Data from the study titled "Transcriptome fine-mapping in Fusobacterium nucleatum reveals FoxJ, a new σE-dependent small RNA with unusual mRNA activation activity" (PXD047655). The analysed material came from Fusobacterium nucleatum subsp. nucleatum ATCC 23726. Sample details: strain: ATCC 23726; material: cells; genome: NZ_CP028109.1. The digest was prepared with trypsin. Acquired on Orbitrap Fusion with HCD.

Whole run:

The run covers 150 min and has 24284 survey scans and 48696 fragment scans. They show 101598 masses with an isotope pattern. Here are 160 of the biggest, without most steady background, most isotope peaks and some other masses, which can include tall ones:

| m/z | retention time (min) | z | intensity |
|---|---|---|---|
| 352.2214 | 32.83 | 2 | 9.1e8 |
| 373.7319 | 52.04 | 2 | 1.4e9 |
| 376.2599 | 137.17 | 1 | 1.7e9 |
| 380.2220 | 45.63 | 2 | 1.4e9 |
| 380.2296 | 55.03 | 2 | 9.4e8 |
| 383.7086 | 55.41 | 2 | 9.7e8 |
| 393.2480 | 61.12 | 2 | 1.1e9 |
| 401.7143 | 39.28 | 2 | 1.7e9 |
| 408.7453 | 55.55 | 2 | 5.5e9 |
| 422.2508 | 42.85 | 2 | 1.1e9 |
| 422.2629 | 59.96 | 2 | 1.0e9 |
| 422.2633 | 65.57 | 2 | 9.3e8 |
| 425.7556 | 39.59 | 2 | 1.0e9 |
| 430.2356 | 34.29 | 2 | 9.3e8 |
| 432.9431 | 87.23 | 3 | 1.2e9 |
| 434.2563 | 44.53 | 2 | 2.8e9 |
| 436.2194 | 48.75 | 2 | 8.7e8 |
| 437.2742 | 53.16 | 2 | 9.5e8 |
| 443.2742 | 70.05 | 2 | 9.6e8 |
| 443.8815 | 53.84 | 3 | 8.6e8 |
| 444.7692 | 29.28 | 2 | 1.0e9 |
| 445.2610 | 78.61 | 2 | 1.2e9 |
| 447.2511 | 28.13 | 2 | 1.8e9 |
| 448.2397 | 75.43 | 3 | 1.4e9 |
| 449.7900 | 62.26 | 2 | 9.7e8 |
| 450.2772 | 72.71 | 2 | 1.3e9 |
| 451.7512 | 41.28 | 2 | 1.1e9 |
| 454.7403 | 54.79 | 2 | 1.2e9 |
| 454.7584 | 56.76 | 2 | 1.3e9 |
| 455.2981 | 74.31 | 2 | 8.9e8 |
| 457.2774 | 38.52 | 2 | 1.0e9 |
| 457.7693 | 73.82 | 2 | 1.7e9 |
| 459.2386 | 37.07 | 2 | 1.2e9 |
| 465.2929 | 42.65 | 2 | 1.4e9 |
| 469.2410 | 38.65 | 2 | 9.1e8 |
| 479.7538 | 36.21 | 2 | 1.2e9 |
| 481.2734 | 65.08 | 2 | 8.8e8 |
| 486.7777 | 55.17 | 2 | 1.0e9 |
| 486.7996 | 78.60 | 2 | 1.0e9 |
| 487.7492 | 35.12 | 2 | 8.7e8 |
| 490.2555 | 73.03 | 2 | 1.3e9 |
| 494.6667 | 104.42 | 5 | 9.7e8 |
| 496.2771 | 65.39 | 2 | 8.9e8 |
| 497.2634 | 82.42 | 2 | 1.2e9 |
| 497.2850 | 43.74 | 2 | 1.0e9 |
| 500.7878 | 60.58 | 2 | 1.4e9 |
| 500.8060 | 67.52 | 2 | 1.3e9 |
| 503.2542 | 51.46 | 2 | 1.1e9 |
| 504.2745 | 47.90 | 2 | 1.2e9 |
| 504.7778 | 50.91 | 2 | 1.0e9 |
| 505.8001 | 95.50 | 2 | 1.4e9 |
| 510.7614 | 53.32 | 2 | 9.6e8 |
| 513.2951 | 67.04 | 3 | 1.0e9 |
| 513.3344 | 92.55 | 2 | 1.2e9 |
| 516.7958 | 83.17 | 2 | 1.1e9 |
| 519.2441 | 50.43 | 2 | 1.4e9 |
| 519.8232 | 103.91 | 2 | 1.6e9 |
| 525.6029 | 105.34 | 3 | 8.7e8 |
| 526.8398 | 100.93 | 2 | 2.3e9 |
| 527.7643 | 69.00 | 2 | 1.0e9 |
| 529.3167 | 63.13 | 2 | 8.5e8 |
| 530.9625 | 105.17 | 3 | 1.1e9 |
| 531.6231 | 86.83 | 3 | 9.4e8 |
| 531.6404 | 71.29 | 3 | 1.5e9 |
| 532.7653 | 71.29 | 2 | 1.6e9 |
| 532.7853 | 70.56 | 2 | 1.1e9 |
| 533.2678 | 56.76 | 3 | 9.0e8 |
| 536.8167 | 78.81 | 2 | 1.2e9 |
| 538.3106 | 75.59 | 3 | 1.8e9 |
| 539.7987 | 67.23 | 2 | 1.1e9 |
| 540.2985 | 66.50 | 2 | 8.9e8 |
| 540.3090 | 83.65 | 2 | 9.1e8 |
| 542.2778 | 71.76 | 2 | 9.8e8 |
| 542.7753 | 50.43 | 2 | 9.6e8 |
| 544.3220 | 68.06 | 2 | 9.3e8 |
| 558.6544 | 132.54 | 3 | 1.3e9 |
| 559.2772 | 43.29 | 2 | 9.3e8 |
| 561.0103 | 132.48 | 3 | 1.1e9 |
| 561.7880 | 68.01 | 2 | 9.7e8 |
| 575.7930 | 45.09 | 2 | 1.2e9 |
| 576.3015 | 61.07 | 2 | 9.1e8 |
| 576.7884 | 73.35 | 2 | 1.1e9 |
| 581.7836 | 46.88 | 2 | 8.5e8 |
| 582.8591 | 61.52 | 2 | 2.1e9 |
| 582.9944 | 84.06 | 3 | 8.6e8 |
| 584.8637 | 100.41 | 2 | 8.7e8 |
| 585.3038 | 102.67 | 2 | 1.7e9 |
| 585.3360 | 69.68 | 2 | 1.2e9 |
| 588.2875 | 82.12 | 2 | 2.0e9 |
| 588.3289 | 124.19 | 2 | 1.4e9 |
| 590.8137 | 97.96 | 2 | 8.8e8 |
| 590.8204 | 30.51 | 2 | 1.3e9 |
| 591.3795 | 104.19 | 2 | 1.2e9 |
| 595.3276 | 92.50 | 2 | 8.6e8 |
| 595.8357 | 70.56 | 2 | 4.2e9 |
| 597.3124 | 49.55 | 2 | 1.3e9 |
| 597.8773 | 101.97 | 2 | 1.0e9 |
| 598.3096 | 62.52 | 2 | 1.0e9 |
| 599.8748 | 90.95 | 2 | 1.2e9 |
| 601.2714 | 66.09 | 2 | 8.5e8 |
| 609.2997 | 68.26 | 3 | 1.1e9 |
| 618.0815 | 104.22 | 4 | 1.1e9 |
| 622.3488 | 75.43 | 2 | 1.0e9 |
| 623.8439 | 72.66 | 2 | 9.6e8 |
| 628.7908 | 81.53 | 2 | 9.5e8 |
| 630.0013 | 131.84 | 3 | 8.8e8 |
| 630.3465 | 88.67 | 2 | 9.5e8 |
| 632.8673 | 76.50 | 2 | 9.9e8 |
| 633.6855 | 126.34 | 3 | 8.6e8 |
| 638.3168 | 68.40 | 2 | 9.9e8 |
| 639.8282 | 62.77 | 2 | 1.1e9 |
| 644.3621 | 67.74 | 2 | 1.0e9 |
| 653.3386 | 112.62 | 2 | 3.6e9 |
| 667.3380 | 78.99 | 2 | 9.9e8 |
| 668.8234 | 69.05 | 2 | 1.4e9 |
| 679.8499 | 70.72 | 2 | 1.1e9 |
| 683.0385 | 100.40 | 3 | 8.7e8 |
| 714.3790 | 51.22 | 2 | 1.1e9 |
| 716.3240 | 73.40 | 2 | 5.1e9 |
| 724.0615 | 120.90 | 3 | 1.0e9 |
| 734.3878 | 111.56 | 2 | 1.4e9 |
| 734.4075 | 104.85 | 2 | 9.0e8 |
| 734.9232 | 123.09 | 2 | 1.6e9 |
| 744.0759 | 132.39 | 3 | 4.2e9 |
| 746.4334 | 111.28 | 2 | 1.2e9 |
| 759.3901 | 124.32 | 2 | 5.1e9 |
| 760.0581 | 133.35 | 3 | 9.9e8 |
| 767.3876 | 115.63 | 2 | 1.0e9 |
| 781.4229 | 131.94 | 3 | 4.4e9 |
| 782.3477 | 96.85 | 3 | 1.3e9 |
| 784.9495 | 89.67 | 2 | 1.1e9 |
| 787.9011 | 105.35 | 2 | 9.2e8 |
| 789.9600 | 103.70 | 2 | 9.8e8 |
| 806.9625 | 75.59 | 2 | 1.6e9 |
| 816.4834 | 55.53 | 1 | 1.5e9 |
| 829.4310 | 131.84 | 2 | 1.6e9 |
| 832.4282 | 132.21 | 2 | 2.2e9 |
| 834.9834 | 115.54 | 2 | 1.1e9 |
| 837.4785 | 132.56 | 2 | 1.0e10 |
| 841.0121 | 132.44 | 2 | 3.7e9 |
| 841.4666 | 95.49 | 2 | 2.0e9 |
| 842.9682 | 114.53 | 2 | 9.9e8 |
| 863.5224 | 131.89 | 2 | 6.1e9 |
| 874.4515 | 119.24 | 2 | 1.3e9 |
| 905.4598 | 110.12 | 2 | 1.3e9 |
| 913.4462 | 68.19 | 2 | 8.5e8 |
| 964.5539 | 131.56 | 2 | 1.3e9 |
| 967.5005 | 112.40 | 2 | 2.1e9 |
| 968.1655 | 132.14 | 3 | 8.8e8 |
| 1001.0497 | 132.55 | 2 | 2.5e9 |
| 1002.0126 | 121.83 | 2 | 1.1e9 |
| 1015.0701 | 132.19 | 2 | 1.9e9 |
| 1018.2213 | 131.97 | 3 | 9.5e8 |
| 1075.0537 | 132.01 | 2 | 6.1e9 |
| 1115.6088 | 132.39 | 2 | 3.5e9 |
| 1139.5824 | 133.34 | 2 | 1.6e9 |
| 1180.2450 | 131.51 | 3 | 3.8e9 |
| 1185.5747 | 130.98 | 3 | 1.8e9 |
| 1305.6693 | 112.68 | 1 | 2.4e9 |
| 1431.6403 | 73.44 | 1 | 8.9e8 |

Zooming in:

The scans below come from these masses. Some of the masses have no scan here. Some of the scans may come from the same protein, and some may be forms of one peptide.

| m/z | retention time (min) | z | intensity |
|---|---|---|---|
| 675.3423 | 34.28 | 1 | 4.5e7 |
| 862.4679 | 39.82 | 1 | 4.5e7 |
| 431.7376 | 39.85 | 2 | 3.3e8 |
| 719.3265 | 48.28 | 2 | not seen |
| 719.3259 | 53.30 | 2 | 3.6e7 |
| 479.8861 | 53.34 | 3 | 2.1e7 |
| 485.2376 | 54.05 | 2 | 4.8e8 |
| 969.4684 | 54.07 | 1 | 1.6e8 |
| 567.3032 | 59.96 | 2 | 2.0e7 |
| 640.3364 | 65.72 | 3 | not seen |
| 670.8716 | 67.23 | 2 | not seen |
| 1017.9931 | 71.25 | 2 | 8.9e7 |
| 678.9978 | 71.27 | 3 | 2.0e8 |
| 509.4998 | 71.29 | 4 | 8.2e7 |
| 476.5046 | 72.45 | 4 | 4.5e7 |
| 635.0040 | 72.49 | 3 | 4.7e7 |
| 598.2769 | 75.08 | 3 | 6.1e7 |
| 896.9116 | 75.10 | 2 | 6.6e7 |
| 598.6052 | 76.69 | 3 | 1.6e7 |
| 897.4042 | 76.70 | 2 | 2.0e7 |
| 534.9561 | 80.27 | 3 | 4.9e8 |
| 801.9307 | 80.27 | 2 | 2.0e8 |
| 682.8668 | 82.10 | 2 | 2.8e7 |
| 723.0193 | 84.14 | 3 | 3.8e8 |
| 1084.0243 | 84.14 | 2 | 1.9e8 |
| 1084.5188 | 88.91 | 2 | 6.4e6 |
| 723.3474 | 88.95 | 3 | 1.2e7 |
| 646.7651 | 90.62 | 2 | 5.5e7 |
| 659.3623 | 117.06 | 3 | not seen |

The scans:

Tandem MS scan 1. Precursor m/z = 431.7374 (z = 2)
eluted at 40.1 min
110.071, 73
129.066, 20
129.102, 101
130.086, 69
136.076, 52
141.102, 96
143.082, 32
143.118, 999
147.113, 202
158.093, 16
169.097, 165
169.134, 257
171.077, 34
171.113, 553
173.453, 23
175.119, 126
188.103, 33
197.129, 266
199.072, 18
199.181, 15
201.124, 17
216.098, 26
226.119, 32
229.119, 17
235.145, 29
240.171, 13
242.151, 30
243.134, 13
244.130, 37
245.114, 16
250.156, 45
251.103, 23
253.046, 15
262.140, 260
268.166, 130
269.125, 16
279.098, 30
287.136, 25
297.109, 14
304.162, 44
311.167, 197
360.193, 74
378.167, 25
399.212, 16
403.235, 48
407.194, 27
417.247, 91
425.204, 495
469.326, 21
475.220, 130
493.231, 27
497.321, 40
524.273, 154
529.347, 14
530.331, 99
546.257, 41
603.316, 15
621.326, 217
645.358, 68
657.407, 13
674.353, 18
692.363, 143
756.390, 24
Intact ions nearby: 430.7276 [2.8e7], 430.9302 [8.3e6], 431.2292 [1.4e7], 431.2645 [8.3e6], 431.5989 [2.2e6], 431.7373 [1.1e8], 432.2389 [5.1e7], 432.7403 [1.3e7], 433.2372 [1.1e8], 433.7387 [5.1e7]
Fragment assignments:
| m/z | ion |
|---|---|
| 147.113 | y1+ +K |
| 262.140 | y2+ +D |
| 425.204 | y3+ +Y |
| 524.273 | y4+ +V |
| 621.326 | y5+ +P |
| 311.167 | y5++ |
| 692.363 | y6+ +A |
| 171.113 | b2+ +AV |
| 242.151 | b3+ +A |
| 129.102 | y1-H2O+ |
| 130.086 | y1-NH3+ |
| 244.130 | y2-H2O+ |
| 245.114 | y2-NH3+ |
| 407.194 | y3-H2O+ |
| 603.316 | y5-H2O+ |
| 674.353 | y6-H2O+ |
| 143.118 | a2+ |
| 141.102 | internal-AP-CO |
| 169.097 | internal-AP |
| 169.134 | internal-PV-CO |
| 197.129 | internal-PV |
| 251.103 | internal-YD-CO |
| 268.166 | internal-VAP |
| 279.098 | internal-YD |
| 360.193 | internal-PVY |
| 378.167 | internal-VYD |
| 475.220 | internal-PVYD |
| 136.076 | imm(Y) |
Candidates, best first:
  AVAPVYDK [99%]
From: Bacterial extracellular solute-binding protein, family 7 (HMPREF0397_0438, D5RB53)

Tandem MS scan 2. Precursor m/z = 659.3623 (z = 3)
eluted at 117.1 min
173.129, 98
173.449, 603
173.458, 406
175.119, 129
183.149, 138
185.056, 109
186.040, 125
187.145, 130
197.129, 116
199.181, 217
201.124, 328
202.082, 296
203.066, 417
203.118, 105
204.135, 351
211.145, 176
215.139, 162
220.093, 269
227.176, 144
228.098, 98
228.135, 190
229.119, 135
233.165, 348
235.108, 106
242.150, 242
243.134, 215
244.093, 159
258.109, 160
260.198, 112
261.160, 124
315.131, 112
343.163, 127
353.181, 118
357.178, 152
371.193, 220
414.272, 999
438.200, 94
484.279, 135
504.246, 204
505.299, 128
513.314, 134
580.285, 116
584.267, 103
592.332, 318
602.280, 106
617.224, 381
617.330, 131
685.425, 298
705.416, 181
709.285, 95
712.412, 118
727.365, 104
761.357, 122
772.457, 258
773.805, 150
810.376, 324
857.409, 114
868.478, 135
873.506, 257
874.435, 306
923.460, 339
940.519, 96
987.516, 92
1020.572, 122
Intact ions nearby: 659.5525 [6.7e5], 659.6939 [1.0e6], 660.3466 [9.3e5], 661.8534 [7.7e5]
Fragment assignments:
| m/z | ion |
|---|---|
| 204.135 | y2+ +GK |
| 414.272 | y4+ +PI |
| 685.425 | y7+ +GTL |
| 772.457 | y8+ +S |
| 873.506 | y9+ +T |
| 1020.572 | y10+ +F |
| 202.082 | b2+ +SN |
| 602.280 | b6+ |
| 185.056 | b2-NH3+ |
| 584.267 | b6-H2O+ |
| 353.181 | internal-ELQ-H2O |
| 371.193 | internal-ELQ |
| 484.279 | internal-LELQ |
Candidates, best first:
  SNGTLELQLFTSGTLPIGK [90%]
From: Bacterial extracellular solute-binding protein, family 7 (HMPREF0397_0438, D5RB53)

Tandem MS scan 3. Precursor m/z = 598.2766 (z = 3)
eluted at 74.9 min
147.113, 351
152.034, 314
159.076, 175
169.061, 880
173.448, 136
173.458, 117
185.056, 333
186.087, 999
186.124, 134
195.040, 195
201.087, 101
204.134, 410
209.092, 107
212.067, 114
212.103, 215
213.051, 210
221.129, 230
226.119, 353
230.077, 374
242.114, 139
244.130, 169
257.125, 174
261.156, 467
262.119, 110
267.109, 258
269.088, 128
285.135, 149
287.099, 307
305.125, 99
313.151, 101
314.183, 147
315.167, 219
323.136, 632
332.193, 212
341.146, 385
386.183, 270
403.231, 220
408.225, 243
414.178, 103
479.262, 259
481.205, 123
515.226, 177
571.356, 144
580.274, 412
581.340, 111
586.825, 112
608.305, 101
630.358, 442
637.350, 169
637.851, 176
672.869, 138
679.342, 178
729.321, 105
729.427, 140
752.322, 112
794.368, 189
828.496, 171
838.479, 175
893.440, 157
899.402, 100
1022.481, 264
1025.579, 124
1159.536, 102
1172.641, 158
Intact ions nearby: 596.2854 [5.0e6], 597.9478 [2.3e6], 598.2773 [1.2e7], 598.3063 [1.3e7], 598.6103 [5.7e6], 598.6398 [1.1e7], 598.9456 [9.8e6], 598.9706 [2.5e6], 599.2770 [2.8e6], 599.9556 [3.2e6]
Fragment assignments:
| m/z | ion |
|---|---|
| 147.113 | y1+ +K |
| 261.156 | y2+ +N |
| 408.225 | y3+ +F |
| 479.262 | y4+ +A |
| 608.305 | y5+ +E |
| 679.342 | y6+ +A |
| 794.368 | y7+ +D |
| 893.440 | y8+ +V |
| 1022.481 | y9+ +E |
| 1159.536 | y10+ +H |
| 580.274 | y10++ |
| 230.077 | b2+ +DN |
| 287.099 | b3+ +G |
| 244.130 | y2-NH3+ |
| 212.067 | b2-H2O+ |
| 213.051 | b2-NH3+ |
| 269.088 | b3-H2O+ |
| 386.183 | internal-TFH |
| 414.178 | internal-FHE |
| 481.205 | internal-HEVD |
| 515.226 | internal-TFHE |
Candidates, best first:
  DNGVTFHEVDAEAFNK [99%]
From: Bacterial extracellular solute-binding protein, family 7 (HMPREF0397_0438, D5RB53)

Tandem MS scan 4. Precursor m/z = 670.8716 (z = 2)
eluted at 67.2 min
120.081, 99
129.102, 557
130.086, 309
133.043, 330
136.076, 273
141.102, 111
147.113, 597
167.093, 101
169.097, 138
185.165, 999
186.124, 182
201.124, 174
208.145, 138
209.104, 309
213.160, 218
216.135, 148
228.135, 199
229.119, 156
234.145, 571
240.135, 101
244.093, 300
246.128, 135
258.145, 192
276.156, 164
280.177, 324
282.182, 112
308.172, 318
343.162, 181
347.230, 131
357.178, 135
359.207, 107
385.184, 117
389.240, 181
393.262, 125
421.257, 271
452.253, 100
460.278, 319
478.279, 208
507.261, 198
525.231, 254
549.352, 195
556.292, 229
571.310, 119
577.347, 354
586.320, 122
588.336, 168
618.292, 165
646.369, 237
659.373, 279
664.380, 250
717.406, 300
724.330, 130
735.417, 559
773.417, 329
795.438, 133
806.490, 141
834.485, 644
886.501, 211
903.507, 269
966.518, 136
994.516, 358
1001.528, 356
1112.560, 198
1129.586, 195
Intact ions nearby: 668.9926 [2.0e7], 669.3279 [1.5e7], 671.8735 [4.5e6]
Fragment assignments:
| m/z | ion |
|---|---|
| 147.113 | y1+ +K |
| 234.145 | y2+ +S |
| 347.230 | y3+ +I |
| 507.261 | y4+ +C[+57.0215] |
| 308.172 | b2+ +H[+57.0215]L |
| 421.257 | b3+ +L |
| 478.279 | b4+ +G |
| 577.347 | b5+ +V |
| 664.380 | b6+ +S |
| 735.417 | b7+ +A |
| 834.485 | b8+ +V |
| 994.516 | b9+ +C[+57.0215] |
| 129.102 | y1-H2O+ |
| 130.086 | y1-NH3+ |
| 216.135 | y2-H2O+ |
| 646.369 | b6-H2O+ |
| 717.406 | b7-H2O+ |
| 359.207 | b7-H2O++ |
| 167.093 | a1+ |
| 280.177 | a2+ |
| 393.262 | a3+ |
| 549.352 | a5+ |
| 806.490 | a8+ |
| 966.518 | a9+ |
| 240.135 | internal-VSA-H2O |
| 258.145 | internal-VSA |
| 133.043 | imm(C(cam)) |
Candidates, best first:
  H[+57.0215]LLGVSAVC[+57.0215]ISK [40%]
  [+57.0215]-HLLGVSAVC[+57.0215]ISK [30%]
From: Bacterial extracellular solute-binding protein, family 7 (HMPREF0397_0438, D5RB53), if the peptide is right

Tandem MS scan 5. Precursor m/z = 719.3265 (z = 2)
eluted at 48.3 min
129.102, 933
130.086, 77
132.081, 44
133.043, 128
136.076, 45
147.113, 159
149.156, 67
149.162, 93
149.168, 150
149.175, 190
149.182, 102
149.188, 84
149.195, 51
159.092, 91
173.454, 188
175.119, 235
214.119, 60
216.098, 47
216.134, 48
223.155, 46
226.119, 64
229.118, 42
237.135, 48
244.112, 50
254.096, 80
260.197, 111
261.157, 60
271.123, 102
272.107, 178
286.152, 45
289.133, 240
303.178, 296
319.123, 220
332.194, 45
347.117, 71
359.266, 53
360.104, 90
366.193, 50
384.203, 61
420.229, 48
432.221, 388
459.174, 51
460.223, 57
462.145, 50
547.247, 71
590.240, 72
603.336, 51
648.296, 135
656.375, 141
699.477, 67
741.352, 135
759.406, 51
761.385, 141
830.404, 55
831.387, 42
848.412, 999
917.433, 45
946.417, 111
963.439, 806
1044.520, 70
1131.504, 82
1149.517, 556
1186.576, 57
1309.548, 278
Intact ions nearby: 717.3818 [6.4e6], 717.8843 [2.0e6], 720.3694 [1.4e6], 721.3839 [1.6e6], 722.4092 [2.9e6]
Fragment assignments:
| m/z | ion |
|---|---|
| 175.119 | y1+ +R |
| 303.178 | y2+ +Q |
| 432.221 | y3+ +E |
| 547.247 | y4+ +D |
| 648.296 | y5+ +T |
| 761.385 | y6+ +L |
| 848.412 | y7+ +S |
| 963.439 | y8+ +D |
| 1149.517 | y9+ +W |
| 1309.548 | y10+ +C[+57.0215] |
| 289.133 | b2+ +KC[+57.0215] |
| 590.240 | b4+ +WD |
| 286.152 | y2-NH3+ |
| 830.404 | y7-H2O+ |
| 831.387 | y7-NH3+ |
| 946.417 | y8-NH3+ |
| 1131.504 | y9-H2O+ |
| 271.123 | b2-H2O+ |
| 272.107 | b2-NH3+ |
| 319.123 | internal-C[+57.0215]W-CO |
| 347.117 | internal-C[+57.0215]W |
| 462.145 | internal-C[+57.0215]WD |
| 133.043 | imm(C(cam)) |
| 159.092 | imm(W) |
Candidates, best first:
  KC[+57.0215]WDSLTDEQR [99%]
From: Bacterial extracellular solute-binding protein, family 7 (HMPREF0397_0438, D5RB53)

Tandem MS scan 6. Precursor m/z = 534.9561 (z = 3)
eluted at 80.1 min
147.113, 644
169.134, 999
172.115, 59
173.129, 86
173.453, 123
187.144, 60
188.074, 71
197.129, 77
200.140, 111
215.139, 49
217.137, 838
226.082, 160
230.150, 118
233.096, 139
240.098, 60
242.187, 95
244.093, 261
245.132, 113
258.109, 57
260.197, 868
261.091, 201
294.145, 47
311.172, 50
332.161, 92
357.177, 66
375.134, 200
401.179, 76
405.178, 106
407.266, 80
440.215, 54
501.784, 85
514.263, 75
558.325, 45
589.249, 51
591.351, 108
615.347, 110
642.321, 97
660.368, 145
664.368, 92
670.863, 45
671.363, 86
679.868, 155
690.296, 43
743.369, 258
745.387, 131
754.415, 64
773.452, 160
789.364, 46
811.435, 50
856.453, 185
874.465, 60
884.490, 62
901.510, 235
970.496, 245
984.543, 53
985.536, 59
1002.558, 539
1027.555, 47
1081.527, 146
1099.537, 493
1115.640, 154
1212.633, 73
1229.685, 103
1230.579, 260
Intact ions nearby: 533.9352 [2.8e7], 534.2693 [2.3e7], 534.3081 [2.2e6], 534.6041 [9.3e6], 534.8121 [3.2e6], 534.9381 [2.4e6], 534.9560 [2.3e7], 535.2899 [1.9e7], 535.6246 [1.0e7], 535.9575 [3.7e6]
Fragment assignments:
| m/z | ion |
|---|---|
| 147.113 | y1+ +K |
| 260.197 | y2+ +I |
| 660.368 | y5+ +RED |
| 773.452 | y6+ +I |
| 901.510 | y7+ +Q |
| 1002.558 | y8+ +T |
| 501.784 | y8++ |
| 1115.640 | y9+ +L |
| 558.325 | y9++ |
| 1229.685 | y10+ +N |
| 615.347 | y10++ |
| 679.868 | y11++ +E |
| 745.387 | y12++ +M |
| 245.132 | b2+ +IM |
| 242.187 | y2-H2O+ |
| 884.490 | y7-NH3+ |
| 984.543 | y8-H2O+ |
| 985.536 | y8-NH3+ |
| 670.863 | y11-H2O++ |
| 217.137 | a2+ |
| 187.144 | internal-LT-CO |
| 197.129 | internal-LT-H2O |
| 215.139 | internal-LT |
| 226.082 | internal-EN-H2O |
| 233.096 | internal-ME-CO |
| 244.093 | internal-EN |
| 261.091 | internal-ME |
| 357.177 | internal-ENL |
| 375.134 | internal-MEN |
| 401.179 | internal-RED |
| 514.263 | internal-IRED |
Candidates, best first:
  IMENLTQIREDIK [99%]
From: Bacterial extracellular solute-binding protein, family 7 (HMPREF0397_0438, D5RB53)
Probably co-isolated: VTKTDEDFEQFIK/3 at m/z 533.94, with y3+ 407.266, y5+ 664.368, b7+ 789.364, y6+ 811.435

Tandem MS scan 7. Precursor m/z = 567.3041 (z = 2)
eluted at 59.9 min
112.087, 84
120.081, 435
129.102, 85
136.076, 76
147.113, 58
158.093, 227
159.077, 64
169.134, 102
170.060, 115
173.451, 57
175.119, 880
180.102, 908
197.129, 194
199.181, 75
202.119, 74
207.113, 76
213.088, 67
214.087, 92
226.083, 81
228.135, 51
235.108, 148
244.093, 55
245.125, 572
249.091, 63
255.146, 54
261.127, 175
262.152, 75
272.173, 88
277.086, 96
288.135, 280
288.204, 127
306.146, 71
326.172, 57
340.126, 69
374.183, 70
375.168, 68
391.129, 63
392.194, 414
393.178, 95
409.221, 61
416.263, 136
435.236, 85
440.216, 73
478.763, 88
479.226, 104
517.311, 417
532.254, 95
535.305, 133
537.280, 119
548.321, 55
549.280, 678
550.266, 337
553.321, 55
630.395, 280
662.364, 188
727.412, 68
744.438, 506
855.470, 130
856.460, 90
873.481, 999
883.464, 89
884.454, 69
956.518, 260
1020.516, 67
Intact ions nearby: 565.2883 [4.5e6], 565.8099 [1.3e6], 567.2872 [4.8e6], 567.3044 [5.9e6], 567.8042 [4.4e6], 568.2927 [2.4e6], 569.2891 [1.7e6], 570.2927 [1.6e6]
Fragment assignments:
| m/z | ion |
|---|---|
| 175.119 | y1+ +R |
| 288.204 | y2+ +I |
| 416.263 | y3+ +Q |
| 517.311 | y4+ +T |
| 630.395 | y5+ +L |
| 744.438 | y6+ +N |
| 873.481 | y7+ +E |
| 1020.516 | y8+ +M[+15.9949] |
| 261.127 | b2+ +IM[+15.9949] |
| 158.093 | y1-NH3+ |
| 727.412 | y6-NH3+ |
| 855.470 | y7-H2O+ |
| 856.460 | y7-NH3+ |
| 956.518 | y8-CH4SO+ |
| 197.129 | b2-CH4SO+ |
| 326.172 | b3-CH4SO+ |
| 440.216 | b4-CH4SO+ |
| 535.305 | prec-CH4SO++ |
| 391.129 | internal-M[+15.9949]EN |
| 112.087 | imm(R-NH3) |
Candidates, best first:
  IM[+15.9949]ENLTQIR [99%]
From: Bacterial extracellular solute-binding protein, family 7 (HMPREF0397_0438, D5RB53)

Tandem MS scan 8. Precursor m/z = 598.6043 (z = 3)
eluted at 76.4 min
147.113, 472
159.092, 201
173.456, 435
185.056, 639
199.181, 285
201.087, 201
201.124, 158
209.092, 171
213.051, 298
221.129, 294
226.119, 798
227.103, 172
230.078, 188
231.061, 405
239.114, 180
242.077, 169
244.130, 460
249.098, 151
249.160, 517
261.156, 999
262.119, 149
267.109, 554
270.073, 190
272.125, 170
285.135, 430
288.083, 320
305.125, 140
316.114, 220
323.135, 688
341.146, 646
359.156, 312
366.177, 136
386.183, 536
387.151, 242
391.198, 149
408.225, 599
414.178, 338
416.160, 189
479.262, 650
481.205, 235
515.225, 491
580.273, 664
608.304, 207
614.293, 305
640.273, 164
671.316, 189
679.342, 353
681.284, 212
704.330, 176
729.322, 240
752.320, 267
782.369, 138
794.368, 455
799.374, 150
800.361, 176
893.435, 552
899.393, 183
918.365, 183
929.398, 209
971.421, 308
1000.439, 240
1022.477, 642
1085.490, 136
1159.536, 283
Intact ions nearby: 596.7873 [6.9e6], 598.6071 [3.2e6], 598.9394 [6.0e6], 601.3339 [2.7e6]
Relative to scan 3, this peptide measures about 0.98 Da heavier. The peaks in common include that scan's y4+, y5+, y6+, y7+, y8+, y9+, y10+ and y10++. Moved by the same mass: scan 3's b2+ to 231.061, b3+ to 288.083.
Fragment assignments:
| m/z | ion |
|---|---|
| 147.113 | y1+ +K |
| 261.156 | y2+ +N |
| 408.225 | y3+ +F |
| 479.262 | y4+ +A |
| 608.304 | y5+ +E |
| 679.342 | y6+ +A |
| 794.368 | y7+ +D |
| 893.435 | y8+ +V |
| 1022.477 | y9+ +E |
| 1159.536 | y10+ +H |
| 580.273 | y10++ |
| 704.330 | y12++ +TF |
| 782.369 | y14++ +GV |
| 231.061 | b2+ +DN[+0.9840] |
| 288.083 | b3+ +G |
| 387.151 | b4+ +V |
| 1000.439 | b9+ |
| 244.130 | y2-NH3+ |
| 391.198 | y3-NH3+ |
| 213.051 | b2-H2O+ |
| 270.073 | b3-H2O+ |
| 359.156 | a4+ |
| 201.087 | internal-AE |
| 201.124 | internal-VT |
| 239.114 | internal-HE-CO |
| 249.098 | internal-HE-H2O |
| 262.119 | internal-FN |
| 267.109 | internal-HE |
| 272.125 | internal-N[+0.9840]GV |
| 285.135 | internal-FH |
| 316.114 | internal-DAE |
| 366.177 | internal-HEV |
| 386.183 | internal-TFH |
| 414.178 | internal-FHE |
| 481.205 | internal-HEVD |
| 515.225 | internal-TFHE |
Candidates, best first:
  DN[+0.9840]GVTFHEVDAEAFNK [98%]
From: Bacterial extracellular solute-binding protein, family 7 (HMPREF0397_0438, D5RB53)

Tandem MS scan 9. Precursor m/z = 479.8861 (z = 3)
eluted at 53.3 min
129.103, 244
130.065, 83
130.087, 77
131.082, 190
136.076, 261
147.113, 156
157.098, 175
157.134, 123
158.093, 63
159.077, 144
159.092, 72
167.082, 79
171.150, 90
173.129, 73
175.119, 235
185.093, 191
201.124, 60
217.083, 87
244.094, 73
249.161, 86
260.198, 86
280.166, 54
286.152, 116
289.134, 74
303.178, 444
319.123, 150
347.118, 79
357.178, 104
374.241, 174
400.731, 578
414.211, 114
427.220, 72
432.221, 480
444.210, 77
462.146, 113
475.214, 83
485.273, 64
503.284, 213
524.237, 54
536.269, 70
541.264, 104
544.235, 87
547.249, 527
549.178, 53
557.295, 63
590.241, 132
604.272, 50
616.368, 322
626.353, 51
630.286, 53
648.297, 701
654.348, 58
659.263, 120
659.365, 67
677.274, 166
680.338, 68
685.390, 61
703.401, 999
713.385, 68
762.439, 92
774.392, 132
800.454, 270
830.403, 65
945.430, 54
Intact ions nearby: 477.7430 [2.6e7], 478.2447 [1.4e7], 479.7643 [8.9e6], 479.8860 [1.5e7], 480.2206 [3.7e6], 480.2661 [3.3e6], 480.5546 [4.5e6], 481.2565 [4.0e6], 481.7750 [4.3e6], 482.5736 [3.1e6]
The same neutral mass as scan 5, at another charge, but 5 min later. Recurring here: that scan's b2+, b4+, y1+, y2+, y3+, y4+ and y5+.
Fragment assignments:
| m/z | ion |
|---|---|
| 175.119 | y1+ +R |
| 303.178 | y2+ +Q |
| 432.221 | y3+ +E |
| 547.249 | y4+ +D |
| 648.297 | y5+ +T |
| 289.134 | b2+ +KC[+57.0215] |
| 475.214 | b3+ +W |
| 590.241 | b4+ +D |
| 677.274 | b5+ +S |
| 158.093 | y1-NH3+ |
| 286.152 | y2-NH3+ |
| 414.211 | y3-H2O+ |
| 630.286 | y5-H2O+ |
| 830.403 | y7-H2O+ |
| 945.430 | y8-H2O+ |
| 659.263 | b5-H2O+ |
| 462.146 | internal-C[+57.0215]WD |
| 549.178 | internal-C[+57.0215]WDS |
| 159.092 | imm(W) |
Candidates, best first:
  KC[+57.0215]WDSLTDEQR [99%]
From: Bacterial extracellular solute-binding protein, family 7 (HMPREF0397_0438, D5RB53)

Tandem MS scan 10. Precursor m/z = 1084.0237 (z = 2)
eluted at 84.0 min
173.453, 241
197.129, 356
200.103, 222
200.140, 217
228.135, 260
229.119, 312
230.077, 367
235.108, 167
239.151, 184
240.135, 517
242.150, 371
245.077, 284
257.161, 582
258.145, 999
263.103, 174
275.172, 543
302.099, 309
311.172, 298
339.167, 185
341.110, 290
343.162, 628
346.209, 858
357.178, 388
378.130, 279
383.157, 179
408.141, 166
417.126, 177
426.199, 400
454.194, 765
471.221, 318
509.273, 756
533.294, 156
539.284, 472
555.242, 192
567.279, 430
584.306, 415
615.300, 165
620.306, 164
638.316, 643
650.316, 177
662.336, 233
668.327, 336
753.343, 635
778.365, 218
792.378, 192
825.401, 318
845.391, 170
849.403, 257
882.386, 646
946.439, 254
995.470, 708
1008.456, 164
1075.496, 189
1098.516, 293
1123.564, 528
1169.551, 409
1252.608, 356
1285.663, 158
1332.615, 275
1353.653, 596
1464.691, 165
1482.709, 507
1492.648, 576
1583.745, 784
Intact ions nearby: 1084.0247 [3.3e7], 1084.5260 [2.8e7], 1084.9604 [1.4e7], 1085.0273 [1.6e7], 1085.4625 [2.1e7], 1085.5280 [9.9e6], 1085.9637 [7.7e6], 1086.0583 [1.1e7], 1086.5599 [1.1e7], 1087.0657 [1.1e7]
Fragment assignments:
| m/z | ion |
|---|---|
| 275.172 | y2+ +QK |
| 346.209 | y3+ +A |
| 509.273 | y4+ +Y |
| 638.316 | y5+ +E |
| 753.343 | y6+ +D |
| 882.386 | y7+ +E |
| 995.470 | y8+ +L |
| 1123.564 | y9+ +K |
| 1252.608 | y10+ +E |
| 1353.653 | y11+ +T |
| 1482.709 | y12+ +E |
| 1583.745 | y13+ +T |
| 792.378 | y13++ |
| 242.150 | b3+ +GAL |
| 357.178 | b4+ +D |
| 471.221 | b5+ +N |
| 584.306 | b6+ +L |
| 1285.663 | b12+ |
| 257.161 | y2-H2O+ |
| 258.145 | y2-NH3+ |
| 620.306 | y5-H2O+ |
| 1464.691 | y12-H2O+ |
| 339.167 | b4-H2O+ |
| 454.194 | b5-NH3+ |
| 567.279 | b6-NH3+ |
| 668.327 | b7-NH3+ |
| 200.103 | internal-AQ |
| 200.140 | internal-NL-CO |
| 228.135 | internal-NL |
| 229.119 | internal-LD |
| 230.077 | internal-DN |
| 235.108 | internal-YA |
| 245.077 | internal-ED |
| 343.162 | internal-LDN |
| 408.141 | internal-DEY |
Candidates, best first:
  GALDNLTETEKLEDEYAQK [99%]
From: Bacterial extracellular solute-binding protein, family 7 (HMPREF0397_0438, D5RB53)
Probably co-isolated: FDDEGIC[+57.0215]YAC[+57.0215]LYEEEKK/2 at m/z 1084.96, with b2+ 263.103, b3+ 378.130, y4+ 533.294, y5+ 662.336, y6+ 825.401, y8+ 1098.516, y9+ 1169.551, y10+ 1332.615, y11+ 1492.648

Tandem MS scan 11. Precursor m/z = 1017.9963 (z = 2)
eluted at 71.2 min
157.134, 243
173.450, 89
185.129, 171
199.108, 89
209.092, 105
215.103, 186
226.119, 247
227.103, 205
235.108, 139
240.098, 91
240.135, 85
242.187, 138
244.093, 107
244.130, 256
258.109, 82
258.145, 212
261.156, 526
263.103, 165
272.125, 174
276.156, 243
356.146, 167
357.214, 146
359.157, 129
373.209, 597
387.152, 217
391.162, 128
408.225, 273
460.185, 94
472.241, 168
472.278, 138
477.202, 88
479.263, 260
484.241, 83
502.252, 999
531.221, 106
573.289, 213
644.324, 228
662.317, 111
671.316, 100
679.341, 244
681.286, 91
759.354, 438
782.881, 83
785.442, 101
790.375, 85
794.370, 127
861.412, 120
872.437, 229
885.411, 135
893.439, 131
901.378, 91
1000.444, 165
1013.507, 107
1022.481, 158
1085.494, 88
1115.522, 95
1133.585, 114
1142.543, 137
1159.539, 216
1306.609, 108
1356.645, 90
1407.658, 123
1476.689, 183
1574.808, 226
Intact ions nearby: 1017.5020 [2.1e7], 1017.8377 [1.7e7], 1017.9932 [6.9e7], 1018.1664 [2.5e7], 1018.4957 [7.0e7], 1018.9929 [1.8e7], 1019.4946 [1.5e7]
Relative to scan 8, the neutral mass is about 241.19 Da heavier. The peaks in common include scan 8's y2+, y3+, y4+, y6+, y7+, y8+, y9+ and y10+. Shifted by that mass: that scan's b2+ to 472.241 (b4+ here).
Fragment assignments:
| m/z | ion |
|---|---|
| 261.156 | y2+ +NK |
| 408.225 | y3+ +F |
| 479.263 | y4+ +A |
| 679.341 | y6+ +AE |
| 794.370 | y7+ +D |
| 893.439 | y8+ +V |
| 1022.481 | y9+ +E |
| 1159.539 | y10+ +H |
| 1306.609 | y11+ +F |
| 1407.658 | y12+ +T |
| 242.187 | b2+ +LK |
| 357.214 | b3+ +D |
| 472.241 | b4+ +N[+0.9840] |
| 1013.507 | b9+ |
| 1142.543 | b10+ +E |
| 1356.645 | b12+ +VD |
| 244.130 | y2-NH3+ |
| 662.317 | y6-NH3+ |
| 240.135 | internal-GVT-H2O |
| 258.145 | internal-GVT |
| 272.125 | internal-N[+0.9840]GV |
| 359.157 | internal-KDN[+0.9840] |
| 387.152 | internal-DN[+0.9840]GV |
Candidates, best first:
  LKDN[+0.9840]GVTFHEVDAEAFNK [98%]
From: Bacterial extracellular solute-binding protein, family 7 (HMPREF0397_0438, D5RB53)

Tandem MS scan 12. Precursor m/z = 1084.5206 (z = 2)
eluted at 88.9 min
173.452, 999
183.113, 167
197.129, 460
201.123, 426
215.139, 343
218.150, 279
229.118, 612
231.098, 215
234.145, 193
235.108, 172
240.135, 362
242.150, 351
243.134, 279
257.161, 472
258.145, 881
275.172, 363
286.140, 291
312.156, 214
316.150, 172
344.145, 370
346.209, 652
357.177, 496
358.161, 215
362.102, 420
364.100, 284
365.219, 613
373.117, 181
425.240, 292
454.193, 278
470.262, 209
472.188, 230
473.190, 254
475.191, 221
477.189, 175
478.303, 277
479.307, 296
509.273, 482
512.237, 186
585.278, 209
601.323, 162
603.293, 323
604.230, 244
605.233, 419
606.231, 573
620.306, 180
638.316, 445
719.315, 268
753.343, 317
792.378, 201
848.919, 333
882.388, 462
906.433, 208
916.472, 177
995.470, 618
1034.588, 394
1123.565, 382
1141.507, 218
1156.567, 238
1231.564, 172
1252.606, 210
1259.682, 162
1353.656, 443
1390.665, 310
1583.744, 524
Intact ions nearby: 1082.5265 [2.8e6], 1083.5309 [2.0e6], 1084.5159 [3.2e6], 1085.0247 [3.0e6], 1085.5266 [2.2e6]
Compared with scan 10, this peptide measures about 0.99 Da heavier. Shared peaks include that scan's y6+, y7+, y8+, y9+, y10+, y11+, y13+ and y13++.
Fragment assignments:
| m/z | ion |
|---|---|
| 275.172 | y2+ +QK |
| 346.209 | y3+ +A |
| 509.273 | y4+ +Y |
| 638.316 | y5+ +E |
| 753.343 | y6+ +D |
| 882.388 | y7+ +E |
| 995.470 | y8+ +L |
| 1123.565 | y9+ +K |
| 1252.606 | y10+ +E |
| 1353.656 | y11+ +T |
| 1583.744 | y13+ +TE |
| 792.378 | y13++ |
| 848.919 | y14++ +L |
| 906.433 | y15++ +N[+0.9840] |
| 242.150 | b3+ +GAL |
| 357.177 | b4+ +D |
| 257.161 | y2-H2O+ |
| 258.145 | y2-NH3+ |
| 620.306 | y5-H2O+ |
| 454.193 | b5-H2O+ |
| 344.145 | internal-LDN[+0.9840] |
| 358.161 | internal-LED |
Candidates, best first:
  GALDN[+0.9840]LTETEKLEDEYAQK [95%]
From: Bacterial extracellular solute-binding protein, family 7 (HMPREF0397_0438, D5RB53)

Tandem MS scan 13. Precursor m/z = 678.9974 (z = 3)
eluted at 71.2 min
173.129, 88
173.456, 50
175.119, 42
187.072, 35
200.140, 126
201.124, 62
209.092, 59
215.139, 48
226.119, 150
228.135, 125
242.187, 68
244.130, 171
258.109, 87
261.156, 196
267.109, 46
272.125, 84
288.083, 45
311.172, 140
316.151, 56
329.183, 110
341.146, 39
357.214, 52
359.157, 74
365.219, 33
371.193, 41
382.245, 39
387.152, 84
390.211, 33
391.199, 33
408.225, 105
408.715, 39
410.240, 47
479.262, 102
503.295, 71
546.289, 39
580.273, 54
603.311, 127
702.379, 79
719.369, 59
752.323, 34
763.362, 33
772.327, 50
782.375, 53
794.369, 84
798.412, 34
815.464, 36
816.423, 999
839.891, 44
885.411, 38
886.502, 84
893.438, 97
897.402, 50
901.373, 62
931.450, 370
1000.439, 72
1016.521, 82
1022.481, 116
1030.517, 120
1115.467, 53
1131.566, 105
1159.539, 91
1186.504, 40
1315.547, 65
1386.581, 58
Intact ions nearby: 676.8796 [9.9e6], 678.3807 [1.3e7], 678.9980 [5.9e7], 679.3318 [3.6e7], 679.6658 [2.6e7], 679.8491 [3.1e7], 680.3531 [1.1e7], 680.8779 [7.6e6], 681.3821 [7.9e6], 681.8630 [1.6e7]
The same neutral mass as scan 11, at another charge and at about the same time. The peaks in common include that scan's b3+, y2+, y3+, y4+, y7+, y8+, y9+ and y10+.
Fragment assignments:
| m/z | ion |
|---|---|
| 261.156 | y2+ +NK |
| 408.225 | y3+ +F |
| 479.262 | y4+ +A |
| 794.369 | y7+ +DAE |
| 893.438 | y8+ +V |
| 1022.481 | y9+ +E |
| 1159.539 | y10+ +H |
| 580.273 | y10++ |
| 782.375 | y14++ |
| 839.891 | y15++ +N[+0.9840] |
| 897.402 | y16++ +D |
| 242.187 | b2+ +LK |
| 357.214 | b3+ +D |
| 244.130 | y2-NH3+ |
| 391.199 | y3-NH3+ |
| 272.125 | internal-N[+0.9840]GV |
| 288.083 | internal-DN[+0.9840]G |
| 359.157 | internal-KDN[+0.9840] |
| 387.152 | internal-DN[+0.9840]GV |
Candidates, best first:
  LKDN[+0.9840]GVTFHEVDAEAFNK [98%]
From: Bacterial extracellular solute-binding protein, family 7 (HMPREF0397_0438, D5RB53)

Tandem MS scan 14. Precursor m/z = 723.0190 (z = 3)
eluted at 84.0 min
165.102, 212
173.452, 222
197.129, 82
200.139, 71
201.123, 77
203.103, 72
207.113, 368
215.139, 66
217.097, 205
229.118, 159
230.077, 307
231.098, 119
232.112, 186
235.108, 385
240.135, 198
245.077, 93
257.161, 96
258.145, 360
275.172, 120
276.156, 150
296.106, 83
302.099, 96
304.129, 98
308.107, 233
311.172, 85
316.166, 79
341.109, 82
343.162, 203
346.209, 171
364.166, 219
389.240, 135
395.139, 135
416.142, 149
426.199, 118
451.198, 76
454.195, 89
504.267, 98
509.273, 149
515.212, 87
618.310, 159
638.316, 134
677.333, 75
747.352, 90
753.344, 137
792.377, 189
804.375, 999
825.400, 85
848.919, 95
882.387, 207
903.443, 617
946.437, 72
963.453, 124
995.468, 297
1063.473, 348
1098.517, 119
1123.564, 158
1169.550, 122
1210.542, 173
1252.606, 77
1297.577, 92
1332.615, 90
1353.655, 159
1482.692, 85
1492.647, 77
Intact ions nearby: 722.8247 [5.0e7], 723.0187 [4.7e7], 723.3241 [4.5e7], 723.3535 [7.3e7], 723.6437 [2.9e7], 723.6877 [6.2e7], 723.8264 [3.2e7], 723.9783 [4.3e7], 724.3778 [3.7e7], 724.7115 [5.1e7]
The same neutral mass as scan 10, at another charge and at about the same time. Recurring here: scan 10's y6+, y7+, y8+, y9+, y10+, y11+, y12+ and y13++.
Fragment assignments:
| m/z | ion |
|---|---|
| 275.172 | y2+ +QK |
| 346.209 | y3+ +A |
| 509.273 | y4+ +Y |
| 638.316 | y5+ +E |
| 753.344 | y6+ +D |
| 882.387 | y7+ +E |
| 995.468 | y8+ +L |
| 1123.564 | y9+ +K |
| 1252.606 | y10+ +E |
| 1353.655 | y11+ +T |
| 677.333 | y11++ |
| 1482.692 | y12+ +E |
| 792.377 | y13++ +T |
| 848.919 | y14++ +L |
| 963.453 | y16++ +DN |
| 257.161 | y2-H2O+ |
| 258.145 | y2-NH3+ |
| 454.195 | b5-NH3+ |
| 343.162 | internal-LDN |
Candidates, best first:
  GALDNLTETEKLEDEYAQK [99%]
From: Bacterial extracellular solute-binding protein, family 7 (HMPREF0397_0438, D5RB53)
Probably co-isolated: FSFC[+57.0215]VGENDIEK/2 at m/z 722.82, with b2+ 235.108, y2+ 276.156, y3+ 389.240, y4+ 504.267, y5+ 618.310, y6+ 747.352, y7+ 804.375, y8+ 903.443, y9+ 1063.473, y10+ 1210.542, y11+ 1297.577

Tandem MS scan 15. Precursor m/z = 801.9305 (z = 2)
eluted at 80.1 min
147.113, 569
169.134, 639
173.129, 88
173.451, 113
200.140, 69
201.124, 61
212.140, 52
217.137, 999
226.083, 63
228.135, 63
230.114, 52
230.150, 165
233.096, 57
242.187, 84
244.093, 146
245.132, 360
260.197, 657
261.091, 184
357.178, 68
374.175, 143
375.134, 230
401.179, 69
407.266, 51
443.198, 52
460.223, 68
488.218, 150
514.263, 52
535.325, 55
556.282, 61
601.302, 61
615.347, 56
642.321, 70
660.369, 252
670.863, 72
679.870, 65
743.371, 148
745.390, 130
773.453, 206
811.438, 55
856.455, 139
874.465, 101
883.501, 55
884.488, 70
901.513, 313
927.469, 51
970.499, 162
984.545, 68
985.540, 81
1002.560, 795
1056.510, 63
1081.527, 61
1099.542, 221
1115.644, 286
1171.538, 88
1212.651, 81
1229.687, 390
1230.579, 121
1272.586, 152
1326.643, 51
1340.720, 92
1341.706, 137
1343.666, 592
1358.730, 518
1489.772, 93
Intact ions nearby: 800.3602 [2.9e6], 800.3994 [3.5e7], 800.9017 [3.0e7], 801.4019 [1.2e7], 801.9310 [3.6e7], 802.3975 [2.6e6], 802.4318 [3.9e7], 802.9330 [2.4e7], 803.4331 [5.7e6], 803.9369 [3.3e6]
Same neutral mass as scan 6, in a different charge state and at about the same time. Shared peaks include that scan's y6+, y7+, y8+, y9+, y10+, y10++, y11++ and y12++.
Fragment assignments:
| m/z | ion |
|---|---|
| 147.113 | y1+ +K |
| 260.197 | y2+ +I |
| 660.369 | y5+ +RED |
| 773.453 | y6+ +I |
| 901.513 | y7+ +Q |
| 1002.560 | y8+ +T |
| 1115.644 | y9+ +L |
| 1229.687 | y10+ +N |
| 615.347 | y10++ |
| 1358.730 | y11+ +E |
| 679.870 | y11++ |
| 1489.772 | y12+ +M |
| 745.390 | y12++ |
| 245.132 | b2+ +IM |
| 374.175 | b3+ +E |
| 488.218 | b4+ +N |
| 601.302 | b5+ +L |
| 1343.666 | b11+ |
| 242.187 | y2-H2O+ |
| 883.501 | y7-H2O+ |
| 884.488 | y7-NH3+ |
| 984.545 | y8-H2O+ |
| 985.540 | y8-NH3+ |
| 1212.651 | y10-NH3+ |
| 1340.720 | y11-H2O+ |
| 1341.706 | y11-NH3+ |
| 670.863 | y11-H2O++ |
| 1326.643 | b11-NH3+ |
| 217.137 | a2+ |
| 460.223 | a4+ |
| 200.140 | internal-NL-CO |
| 226.083 | internal-EN-H2O |
| 228.135 | internal-NL |
| 230.114 | internal-TQ |
| 233.096 | internal-ME-CO |
| 244.093 | internal-EN |
| 261.091 | internal-ME |
| 357.178 | internal-ENL |
| 375.134 | internal-MEN |
| 401.179 | internal-RED |
| 514.263 | internal-IRED |
Candidates, best first:
  IMENLTQIREDIK [99%]
From: Bacterial extracellular solute-binding protein, family 7 (HMPREF0397_0438, D5RB53)

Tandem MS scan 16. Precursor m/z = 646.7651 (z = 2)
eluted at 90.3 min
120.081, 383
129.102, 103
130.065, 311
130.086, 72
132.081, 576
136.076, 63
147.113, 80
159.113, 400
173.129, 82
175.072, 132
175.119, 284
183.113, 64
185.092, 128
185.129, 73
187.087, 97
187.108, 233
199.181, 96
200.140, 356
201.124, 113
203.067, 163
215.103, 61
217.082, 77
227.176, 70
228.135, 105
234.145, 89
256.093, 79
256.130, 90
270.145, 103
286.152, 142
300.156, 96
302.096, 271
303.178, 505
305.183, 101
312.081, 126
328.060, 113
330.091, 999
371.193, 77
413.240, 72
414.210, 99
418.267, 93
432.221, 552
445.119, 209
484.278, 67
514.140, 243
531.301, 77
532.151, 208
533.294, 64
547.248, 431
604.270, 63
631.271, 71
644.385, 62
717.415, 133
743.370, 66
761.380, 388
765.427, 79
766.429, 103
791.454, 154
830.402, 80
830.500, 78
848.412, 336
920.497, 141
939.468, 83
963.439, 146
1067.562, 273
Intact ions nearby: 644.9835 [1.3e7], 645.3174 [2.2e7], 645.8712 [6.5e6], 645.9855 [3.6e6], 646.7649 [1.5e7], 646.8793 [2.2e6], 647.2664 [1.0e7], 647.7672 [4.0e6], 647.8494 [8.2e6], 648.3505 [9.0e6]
Compared with scan 9, the neutral mass is about 145.12 Da lighter. The peaks in common include scan 9's y1+, y2+, y3+ and y4+. Shifted by that mass: scan 9's b3+ to 330.091 (b2+ here), b4+ to 445.119 (b3+ here), b5+ to 532.151 (b4+ here).
Fragment assignments:
| m/z | ion |
|---|---|
| 175.119 | y1+ +R |
| 303.178 | y2+ +Q |
| 432.221 | y3+ +E |
| 547.248 | y4+ +D |
| 761.380 | y6+ +LT |
| 848.412 | y7+ +S |
| 963.439 | y8+ +D |
| 330.091 | b2+ +C[+39.9949]W |
| 445.119 | b3+ +D |
| 532.151 | b4+ +S |
| 286.152 | y2-NH3+ |
| 414.210 | y3-H2O+ |
| 631.271 | y5-NH3+ |
| 743.370 | y6-H2O+ |
| 830.402 | y7-H2O+ |
| 312.081 | b2-H2O+ |
| 514.140 | b4-H2O+ |
| 302.096 | a2+ |
| 173.129 | internal-SL-CO |
| 175.072 | internal-DS-CO |
| 183.113 | internal-SL-H2O |
| 201.124 | internal-SL |
| 203.067 | internal-DS |
| 217.082 | internal-TD |
Candidates, best first:
  C[+39.9949]WDSLTDEQR [75%]
From: Bacterial extracellular solute-binding protein, family 7 (HMPREF0397_0438, D5RB53), if the peptide is right

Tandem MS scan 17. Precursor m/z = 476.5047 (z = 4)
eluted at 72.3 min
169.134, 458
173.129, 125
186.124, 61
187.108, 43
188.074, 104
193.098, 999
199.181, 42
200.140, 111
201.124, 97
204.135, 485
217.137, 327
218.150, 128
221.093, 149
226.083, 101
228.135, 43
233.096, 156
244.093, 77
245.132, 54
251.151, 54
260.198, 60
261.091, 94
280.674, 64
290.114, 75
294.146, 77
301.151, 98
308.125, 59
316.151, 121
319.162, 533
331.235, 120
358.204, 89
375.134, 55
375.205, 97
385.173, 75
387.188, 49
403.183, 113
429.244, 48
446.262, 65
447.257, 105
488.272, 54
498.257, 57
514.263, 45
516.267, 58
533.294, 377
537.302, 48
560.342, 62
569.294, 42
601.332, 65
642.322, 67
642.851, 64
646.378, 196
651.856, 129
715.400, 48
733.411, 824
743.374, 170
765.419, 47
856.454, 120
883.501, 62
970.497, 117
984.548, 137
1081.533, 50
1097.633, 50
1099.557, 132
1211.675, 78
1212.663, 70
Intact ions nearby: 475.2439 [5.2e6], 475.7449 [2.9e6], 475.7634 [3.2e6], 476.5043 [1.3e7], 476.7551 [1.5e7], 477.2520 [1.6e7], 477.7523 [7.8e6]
Against scan 6, this peptide measures about 300.14 Da heavier. The peaks in common include scan 6's b2+. Moved by the same mass, divided by the ion's charge: that scan's y1+ to 447.257 (y4+ here), y2+ to 560.342 (y5+ here), y8++ to 651.856 (y11++ here), y10++ to 765.419 (y13++ here).
Fragment assignments:
| m/z | ion |
|---|---|
| 204.135 | y2+ +GK |
| 319.162 | y3+ +N[+0.9840] |
| 447.257 | y4+ +K |
| 560.342 | y5+ +I |
| 280.674 | y5++ |
| 537.302 | y9++ |
| 601.332 | y10++ +Q |
| 651.856 | y11++ +T |
| 765.419 | y13++ +NL |
| 245.132 | b2+ +IM |
| 186.124 | y2-H2O+ |
| 187.108 | y2-NH3+ |
| 301.151 | y3-H2O+ |
| 429.244 | y4-H2O+ |
| 642.851 | y11-H2O++ |
| 217.137 | a2+ |
| 375.134 | internal-MEN |
| 514.263 | internal-IRED |
Candidates, best first:
  IMENLTQIREDIKN[+0.9840]GK [99%]
From: Bacterial extracellular solute-binding protein, family 7 (HMPREF0397_0438, D5RB53)

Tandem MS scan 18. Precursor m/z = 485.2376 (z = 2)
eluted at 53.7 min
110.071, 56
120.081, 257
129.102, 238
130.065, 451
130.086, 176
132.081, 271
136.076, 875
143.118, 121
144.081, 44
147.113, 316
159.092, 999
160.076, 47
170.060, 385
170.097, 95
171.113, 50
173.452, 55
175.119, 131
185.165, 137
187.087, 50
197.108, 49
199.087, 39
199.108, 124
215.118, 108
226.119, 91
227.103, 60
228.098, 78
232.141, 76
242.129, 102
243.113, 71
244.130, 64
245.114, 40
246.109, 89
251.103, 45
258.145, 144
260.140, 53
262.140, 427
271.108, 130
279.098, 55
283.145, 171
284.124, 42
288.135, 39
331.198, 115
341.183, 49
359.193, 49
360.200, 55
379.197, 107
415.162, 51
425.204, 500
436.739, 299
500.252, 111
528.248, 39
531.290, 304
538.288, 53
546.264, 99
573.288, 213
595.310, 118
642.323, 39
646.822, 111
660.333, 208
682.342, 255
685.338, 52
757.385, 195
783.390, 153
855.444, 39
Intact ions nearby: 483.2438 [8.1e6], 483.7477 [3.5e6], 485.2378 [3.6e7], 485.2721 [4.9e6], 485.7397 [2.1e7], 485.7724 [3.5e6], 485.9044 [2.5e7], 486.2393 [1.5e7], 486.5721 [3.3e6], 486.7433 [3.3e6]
Fragment assignments:
| m/z | ion |
|---|---|
| 147.113 | y1+ +K |
| 262.140 | y2+ +D |
| 425.204 | y3+ +Y |
| 538.288 | y4+ +I |
| 595.310 | y5+ +G |
| 682.342 | y6+ +S |
| 783.390 | y7+ +T |
| 288.135 | b2+ +WT |
| 129.102 | y1-H2O+ |
| 130.086 | y1-NH3+ |
| 244.130 | y2-H2O+ |
| 245.114 | y2-NH3+ |
| 260.140 | a2+ |
| 143.118 | internal-GI-CO |
| 171.113 | internal-GI |
| 228.098 | internal-TSG-H2O |
| 246.109 | internal-TSG |
| 251.103 | internal-YD-CO |
| 258.145 | internal-SGI |
| 279.098 | internal-YD |
| 359.193 | internal-TSGI |
| 136.076 | imm(Y) |
| 159.092 | imm(W) |
Candidates, best first:
  WTSGIYDK [99%]
From: Bacterial extracellular solute-binding protein, family 7 (HMPREF0397_0438, D5RB53)

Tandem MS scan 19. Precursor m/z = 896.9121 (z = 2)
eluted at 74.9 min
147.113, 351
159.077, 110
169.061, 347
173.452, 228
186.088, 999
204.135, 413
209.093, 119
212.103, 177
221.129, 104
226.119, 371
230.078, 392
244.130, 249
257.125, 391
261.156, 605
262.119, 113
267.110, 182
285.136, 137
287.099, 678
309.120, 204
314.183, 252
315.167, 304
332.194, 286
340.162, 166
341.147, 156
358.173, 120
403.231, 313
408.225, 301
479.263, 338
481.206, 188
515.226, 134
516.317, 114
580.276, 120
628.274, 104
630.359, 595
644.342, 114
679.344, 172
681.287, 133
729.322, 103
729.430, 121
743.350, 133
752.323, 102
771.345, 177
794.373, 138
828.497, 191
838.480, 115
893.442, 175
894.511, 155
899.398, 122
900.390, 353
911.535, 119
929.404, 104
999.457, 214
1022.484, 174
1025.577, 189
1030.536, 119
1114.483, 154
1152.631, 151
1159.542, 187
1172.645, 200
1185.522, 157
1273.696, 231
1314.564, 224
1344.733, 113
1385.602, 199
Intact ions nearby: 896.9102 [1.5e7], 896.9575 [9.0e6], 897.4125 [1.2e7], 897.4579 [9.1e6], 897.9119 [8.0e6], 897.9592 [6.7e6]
The same neutral mass as scan 3, at another charge and at about the same time. Recurring here: that scan's y3+, y4+, y6+, y7+, y8+, y9+, y10+ and y10++.
Fragment assignments:
| m/z | ion |
|---|---|
| 147.113 | y1+ +K |
| 261.156 | y2+ +N |
| 408.225 | y3+ +F |
| 479.263 | y4+ +A |
| 679.344 | y6+ +AE |
| 794.373 | y7+ +D |
| 893.442 | y8+ +V |
| 1022.484 | y9+ +E |
| 1159.542 | y10+ +H |
| 580.276 | y10++ |
| 230.078 | b2+ +DN |
| 287.099 | b3+ +G |
| 771.345 | b7+ |
| 900.390 | b8+ +E |
| 999.457 | b9+ +V |
| 1114.483 | b10+ +D |
| 1185.522 | b11+ +A |
| 1314.564 | b12+ +E |
| 1385.602 | b13+ +A |
| 244.130 | y2-NH3+ |
| 743.350 | a7+ |
| 481.206 | internal-HEVD |
| 515.226 | internal-TFHE |
Candidates, best first:
  DNGVTFHEVDAEAFNK [99%]
From: Bacterial extracellular solute-binding protein, family 7 (HMPREF0397_0438, D5RB53)

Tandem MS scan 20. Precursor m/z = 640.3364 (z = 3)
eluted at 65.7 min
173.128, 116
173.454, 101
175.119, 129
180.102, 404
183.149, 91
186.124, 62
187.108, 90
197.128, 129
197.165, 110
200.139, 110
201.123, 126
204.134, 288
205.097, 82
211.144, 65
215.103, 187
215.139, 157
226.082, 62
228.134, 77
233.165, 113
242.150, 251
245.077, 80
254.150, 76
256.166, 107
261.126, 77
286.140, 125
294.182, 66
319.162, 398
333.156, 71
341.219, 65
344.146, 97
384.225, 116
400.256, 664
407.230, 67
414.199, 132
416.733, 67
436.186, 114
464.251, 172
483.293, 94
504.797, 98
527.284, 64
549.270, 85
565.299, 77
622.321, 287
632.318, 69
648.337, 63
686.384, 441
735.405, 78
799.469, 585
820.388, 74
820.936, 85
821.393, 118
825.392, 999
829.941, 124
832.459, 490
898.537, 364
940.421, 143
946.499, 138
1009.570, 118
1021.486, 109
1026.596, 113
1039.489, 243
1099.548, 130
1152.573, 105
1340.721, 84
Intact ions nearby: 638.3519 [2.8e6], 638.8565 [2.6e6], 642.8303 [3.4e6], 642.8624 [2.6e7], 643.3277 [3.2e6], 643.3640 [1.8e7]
Fragment assignments: nothing assigned
Candidates, best first: no confident match

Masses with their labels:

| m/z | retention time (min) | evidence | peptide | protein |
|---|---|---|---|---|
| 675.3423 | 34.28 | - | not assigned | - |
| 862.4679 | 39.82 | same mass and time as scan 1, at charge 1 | AVAPVYDK | Bacterial extracellular solute-binding protein, family 7 (D5RB53) |
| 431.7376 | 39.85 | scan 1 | AVAPVYDK | Bacterial extracellular solute-binding protein, family 7 (D5RB53) |
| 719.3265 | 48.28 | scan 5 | KC[+57.0215]WDSLTDEQR | Bacterial extracellular solute-binding protein, family 7 (D5RB53) |
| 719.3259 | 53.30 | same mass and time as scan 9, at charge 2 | KC[+57.0215]WDSLTDEQR | Bacterial extracellular solute-binding protein, family 7 (D5RB53) |
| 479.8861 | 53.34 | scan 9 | KC[+57.0215]WDSLTDEQR | Bacterial extracellular solute-binding protein, family 7 (D5RB53) |
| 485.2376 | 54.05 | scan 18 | WTSGIYDK | Bacterial extracellular solute-binding protein, family 7 (D5RB53) |
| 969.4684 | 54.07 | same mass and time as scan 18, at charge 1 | WTSGIYDK | Bacterial extracellular solute-binding protein, family 7 (D5RB53) |
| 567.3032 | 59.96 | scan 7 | IM[+15.9949]ENLTQIR | Bacterial extracellular solute-binding protein, family 7 (D5RB53) |
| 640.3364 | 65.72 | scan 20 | not assigned | - |
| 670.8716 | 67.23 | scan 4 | H[+57.0215]LLGVSAVC[+57.0215]ISK (only a guess) | Bacterial extracellular solute-binding protein, family 7 (D5RB53), if the peptide is right |
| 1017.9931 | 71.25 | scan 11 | LKDN[+0.9840]GVTFHEVDAEAFNK | Bacterial extracellular solute-binding protein, family 7 (D5RB53) |
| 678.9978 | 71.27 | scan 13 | LKDN[+0.9840]GVTFHEVDAEAFNK | Bacterial extracellular solute-binding protein, family 7 (D5RB53) |
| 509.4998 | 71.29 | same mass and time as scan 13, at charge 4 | LKDN[+0.9840]GVTFHEVDAEAFNK | Bacterial extracellular solute-binding protein, family 7 (D5RB53) |
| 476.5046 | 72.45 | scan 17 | IMENLTQIREDIKN[+0.9840]GK | Bacterial extracellular solute-binding protein, family 7 (D5RB53) |
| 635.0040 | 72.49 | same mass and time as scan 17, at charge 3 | IMENLTQIREDIKN[+0.9840]GK | Bacterial extracellular solute-binding protein, family 7 (D5RB53) |
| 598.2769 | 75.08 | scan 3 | DNGVTFHEVDAEAFNK | Bacterial extracellular solute-binding protein, family 7 (D5RB53) |
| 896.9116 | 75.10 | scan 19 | DNGVTFHEVDAEAFNK | Bacterial extracellular solute-binding protein, family 7 (D5RB53) |
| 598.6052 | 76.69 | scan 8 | DN[+0.9840]GVTFHEVDAEAFNK | Bacterial extracellular solute-binding protein, family 7 (D5RB53) |
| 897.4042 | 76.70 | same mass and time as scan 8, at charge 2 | DN[+0.9840]GVTFHEVDAEAFNK | Bacterial extracellular solute-binding protein, family 7 (D5RB53) |
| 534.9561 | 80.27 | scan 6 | IMENLTQIREDIK | Bacterial extracellular solute-binding protein, family 7 (D5RB53) |
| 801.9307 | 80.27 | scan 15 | IMENLTQIREDIK | Bacterial extracellular solute-binding protein, family 7 (D5RB53) |
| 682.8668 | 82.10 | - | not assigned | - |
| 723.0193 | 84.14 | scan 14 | GALDNLTETEKLEDEYAQK | Bacterial extracellular solute-binding protein, family 7 (D5RB53) |
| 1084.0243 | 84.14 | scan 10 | GALDNLTETEKLEDEYAQK | Bacterial extracellular solute-binding protein, family 7 (D5RB53) |
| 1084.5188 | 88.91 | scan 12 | GALDN[+0.9840]LTETEKLEDEYAQK | Bacterial extracellular solute-binding protein, family 7 (D5RB53) |
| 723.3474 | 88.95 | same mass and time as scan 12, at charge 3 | GALDN[+0.9840]LTETEKLEDEYAQK | Bacterial extracellular solute-binding protein, family 7 (D5RB53) |
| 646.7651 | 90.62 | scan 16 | C[+39.9949]WDSLTDEQR (uncertain) | Bacterial extracellular solute-binding protein, family 7 (D5RB53), if the peptide is right |
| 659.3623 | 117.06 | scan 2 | SNGTLELQLFTSGTLPIGK | Bacterial extracellular solute-binding protein, family 7 (D5RB53) |

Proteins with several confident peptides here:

- Scans 1, 2, 3, 5, 6, 7, 8, 9, 10, 11, 12, 13, 14, 15, 17, 18 and 19: 10 peptides of Bacterial extracellular solute-binding protein, family 7 (HMPREF0397_0438, D5RB53). These scans cover residues 68-86, 256-266, 276-320 and 324-347 of its 347 residues. Scans 4 and 16 may belong here too.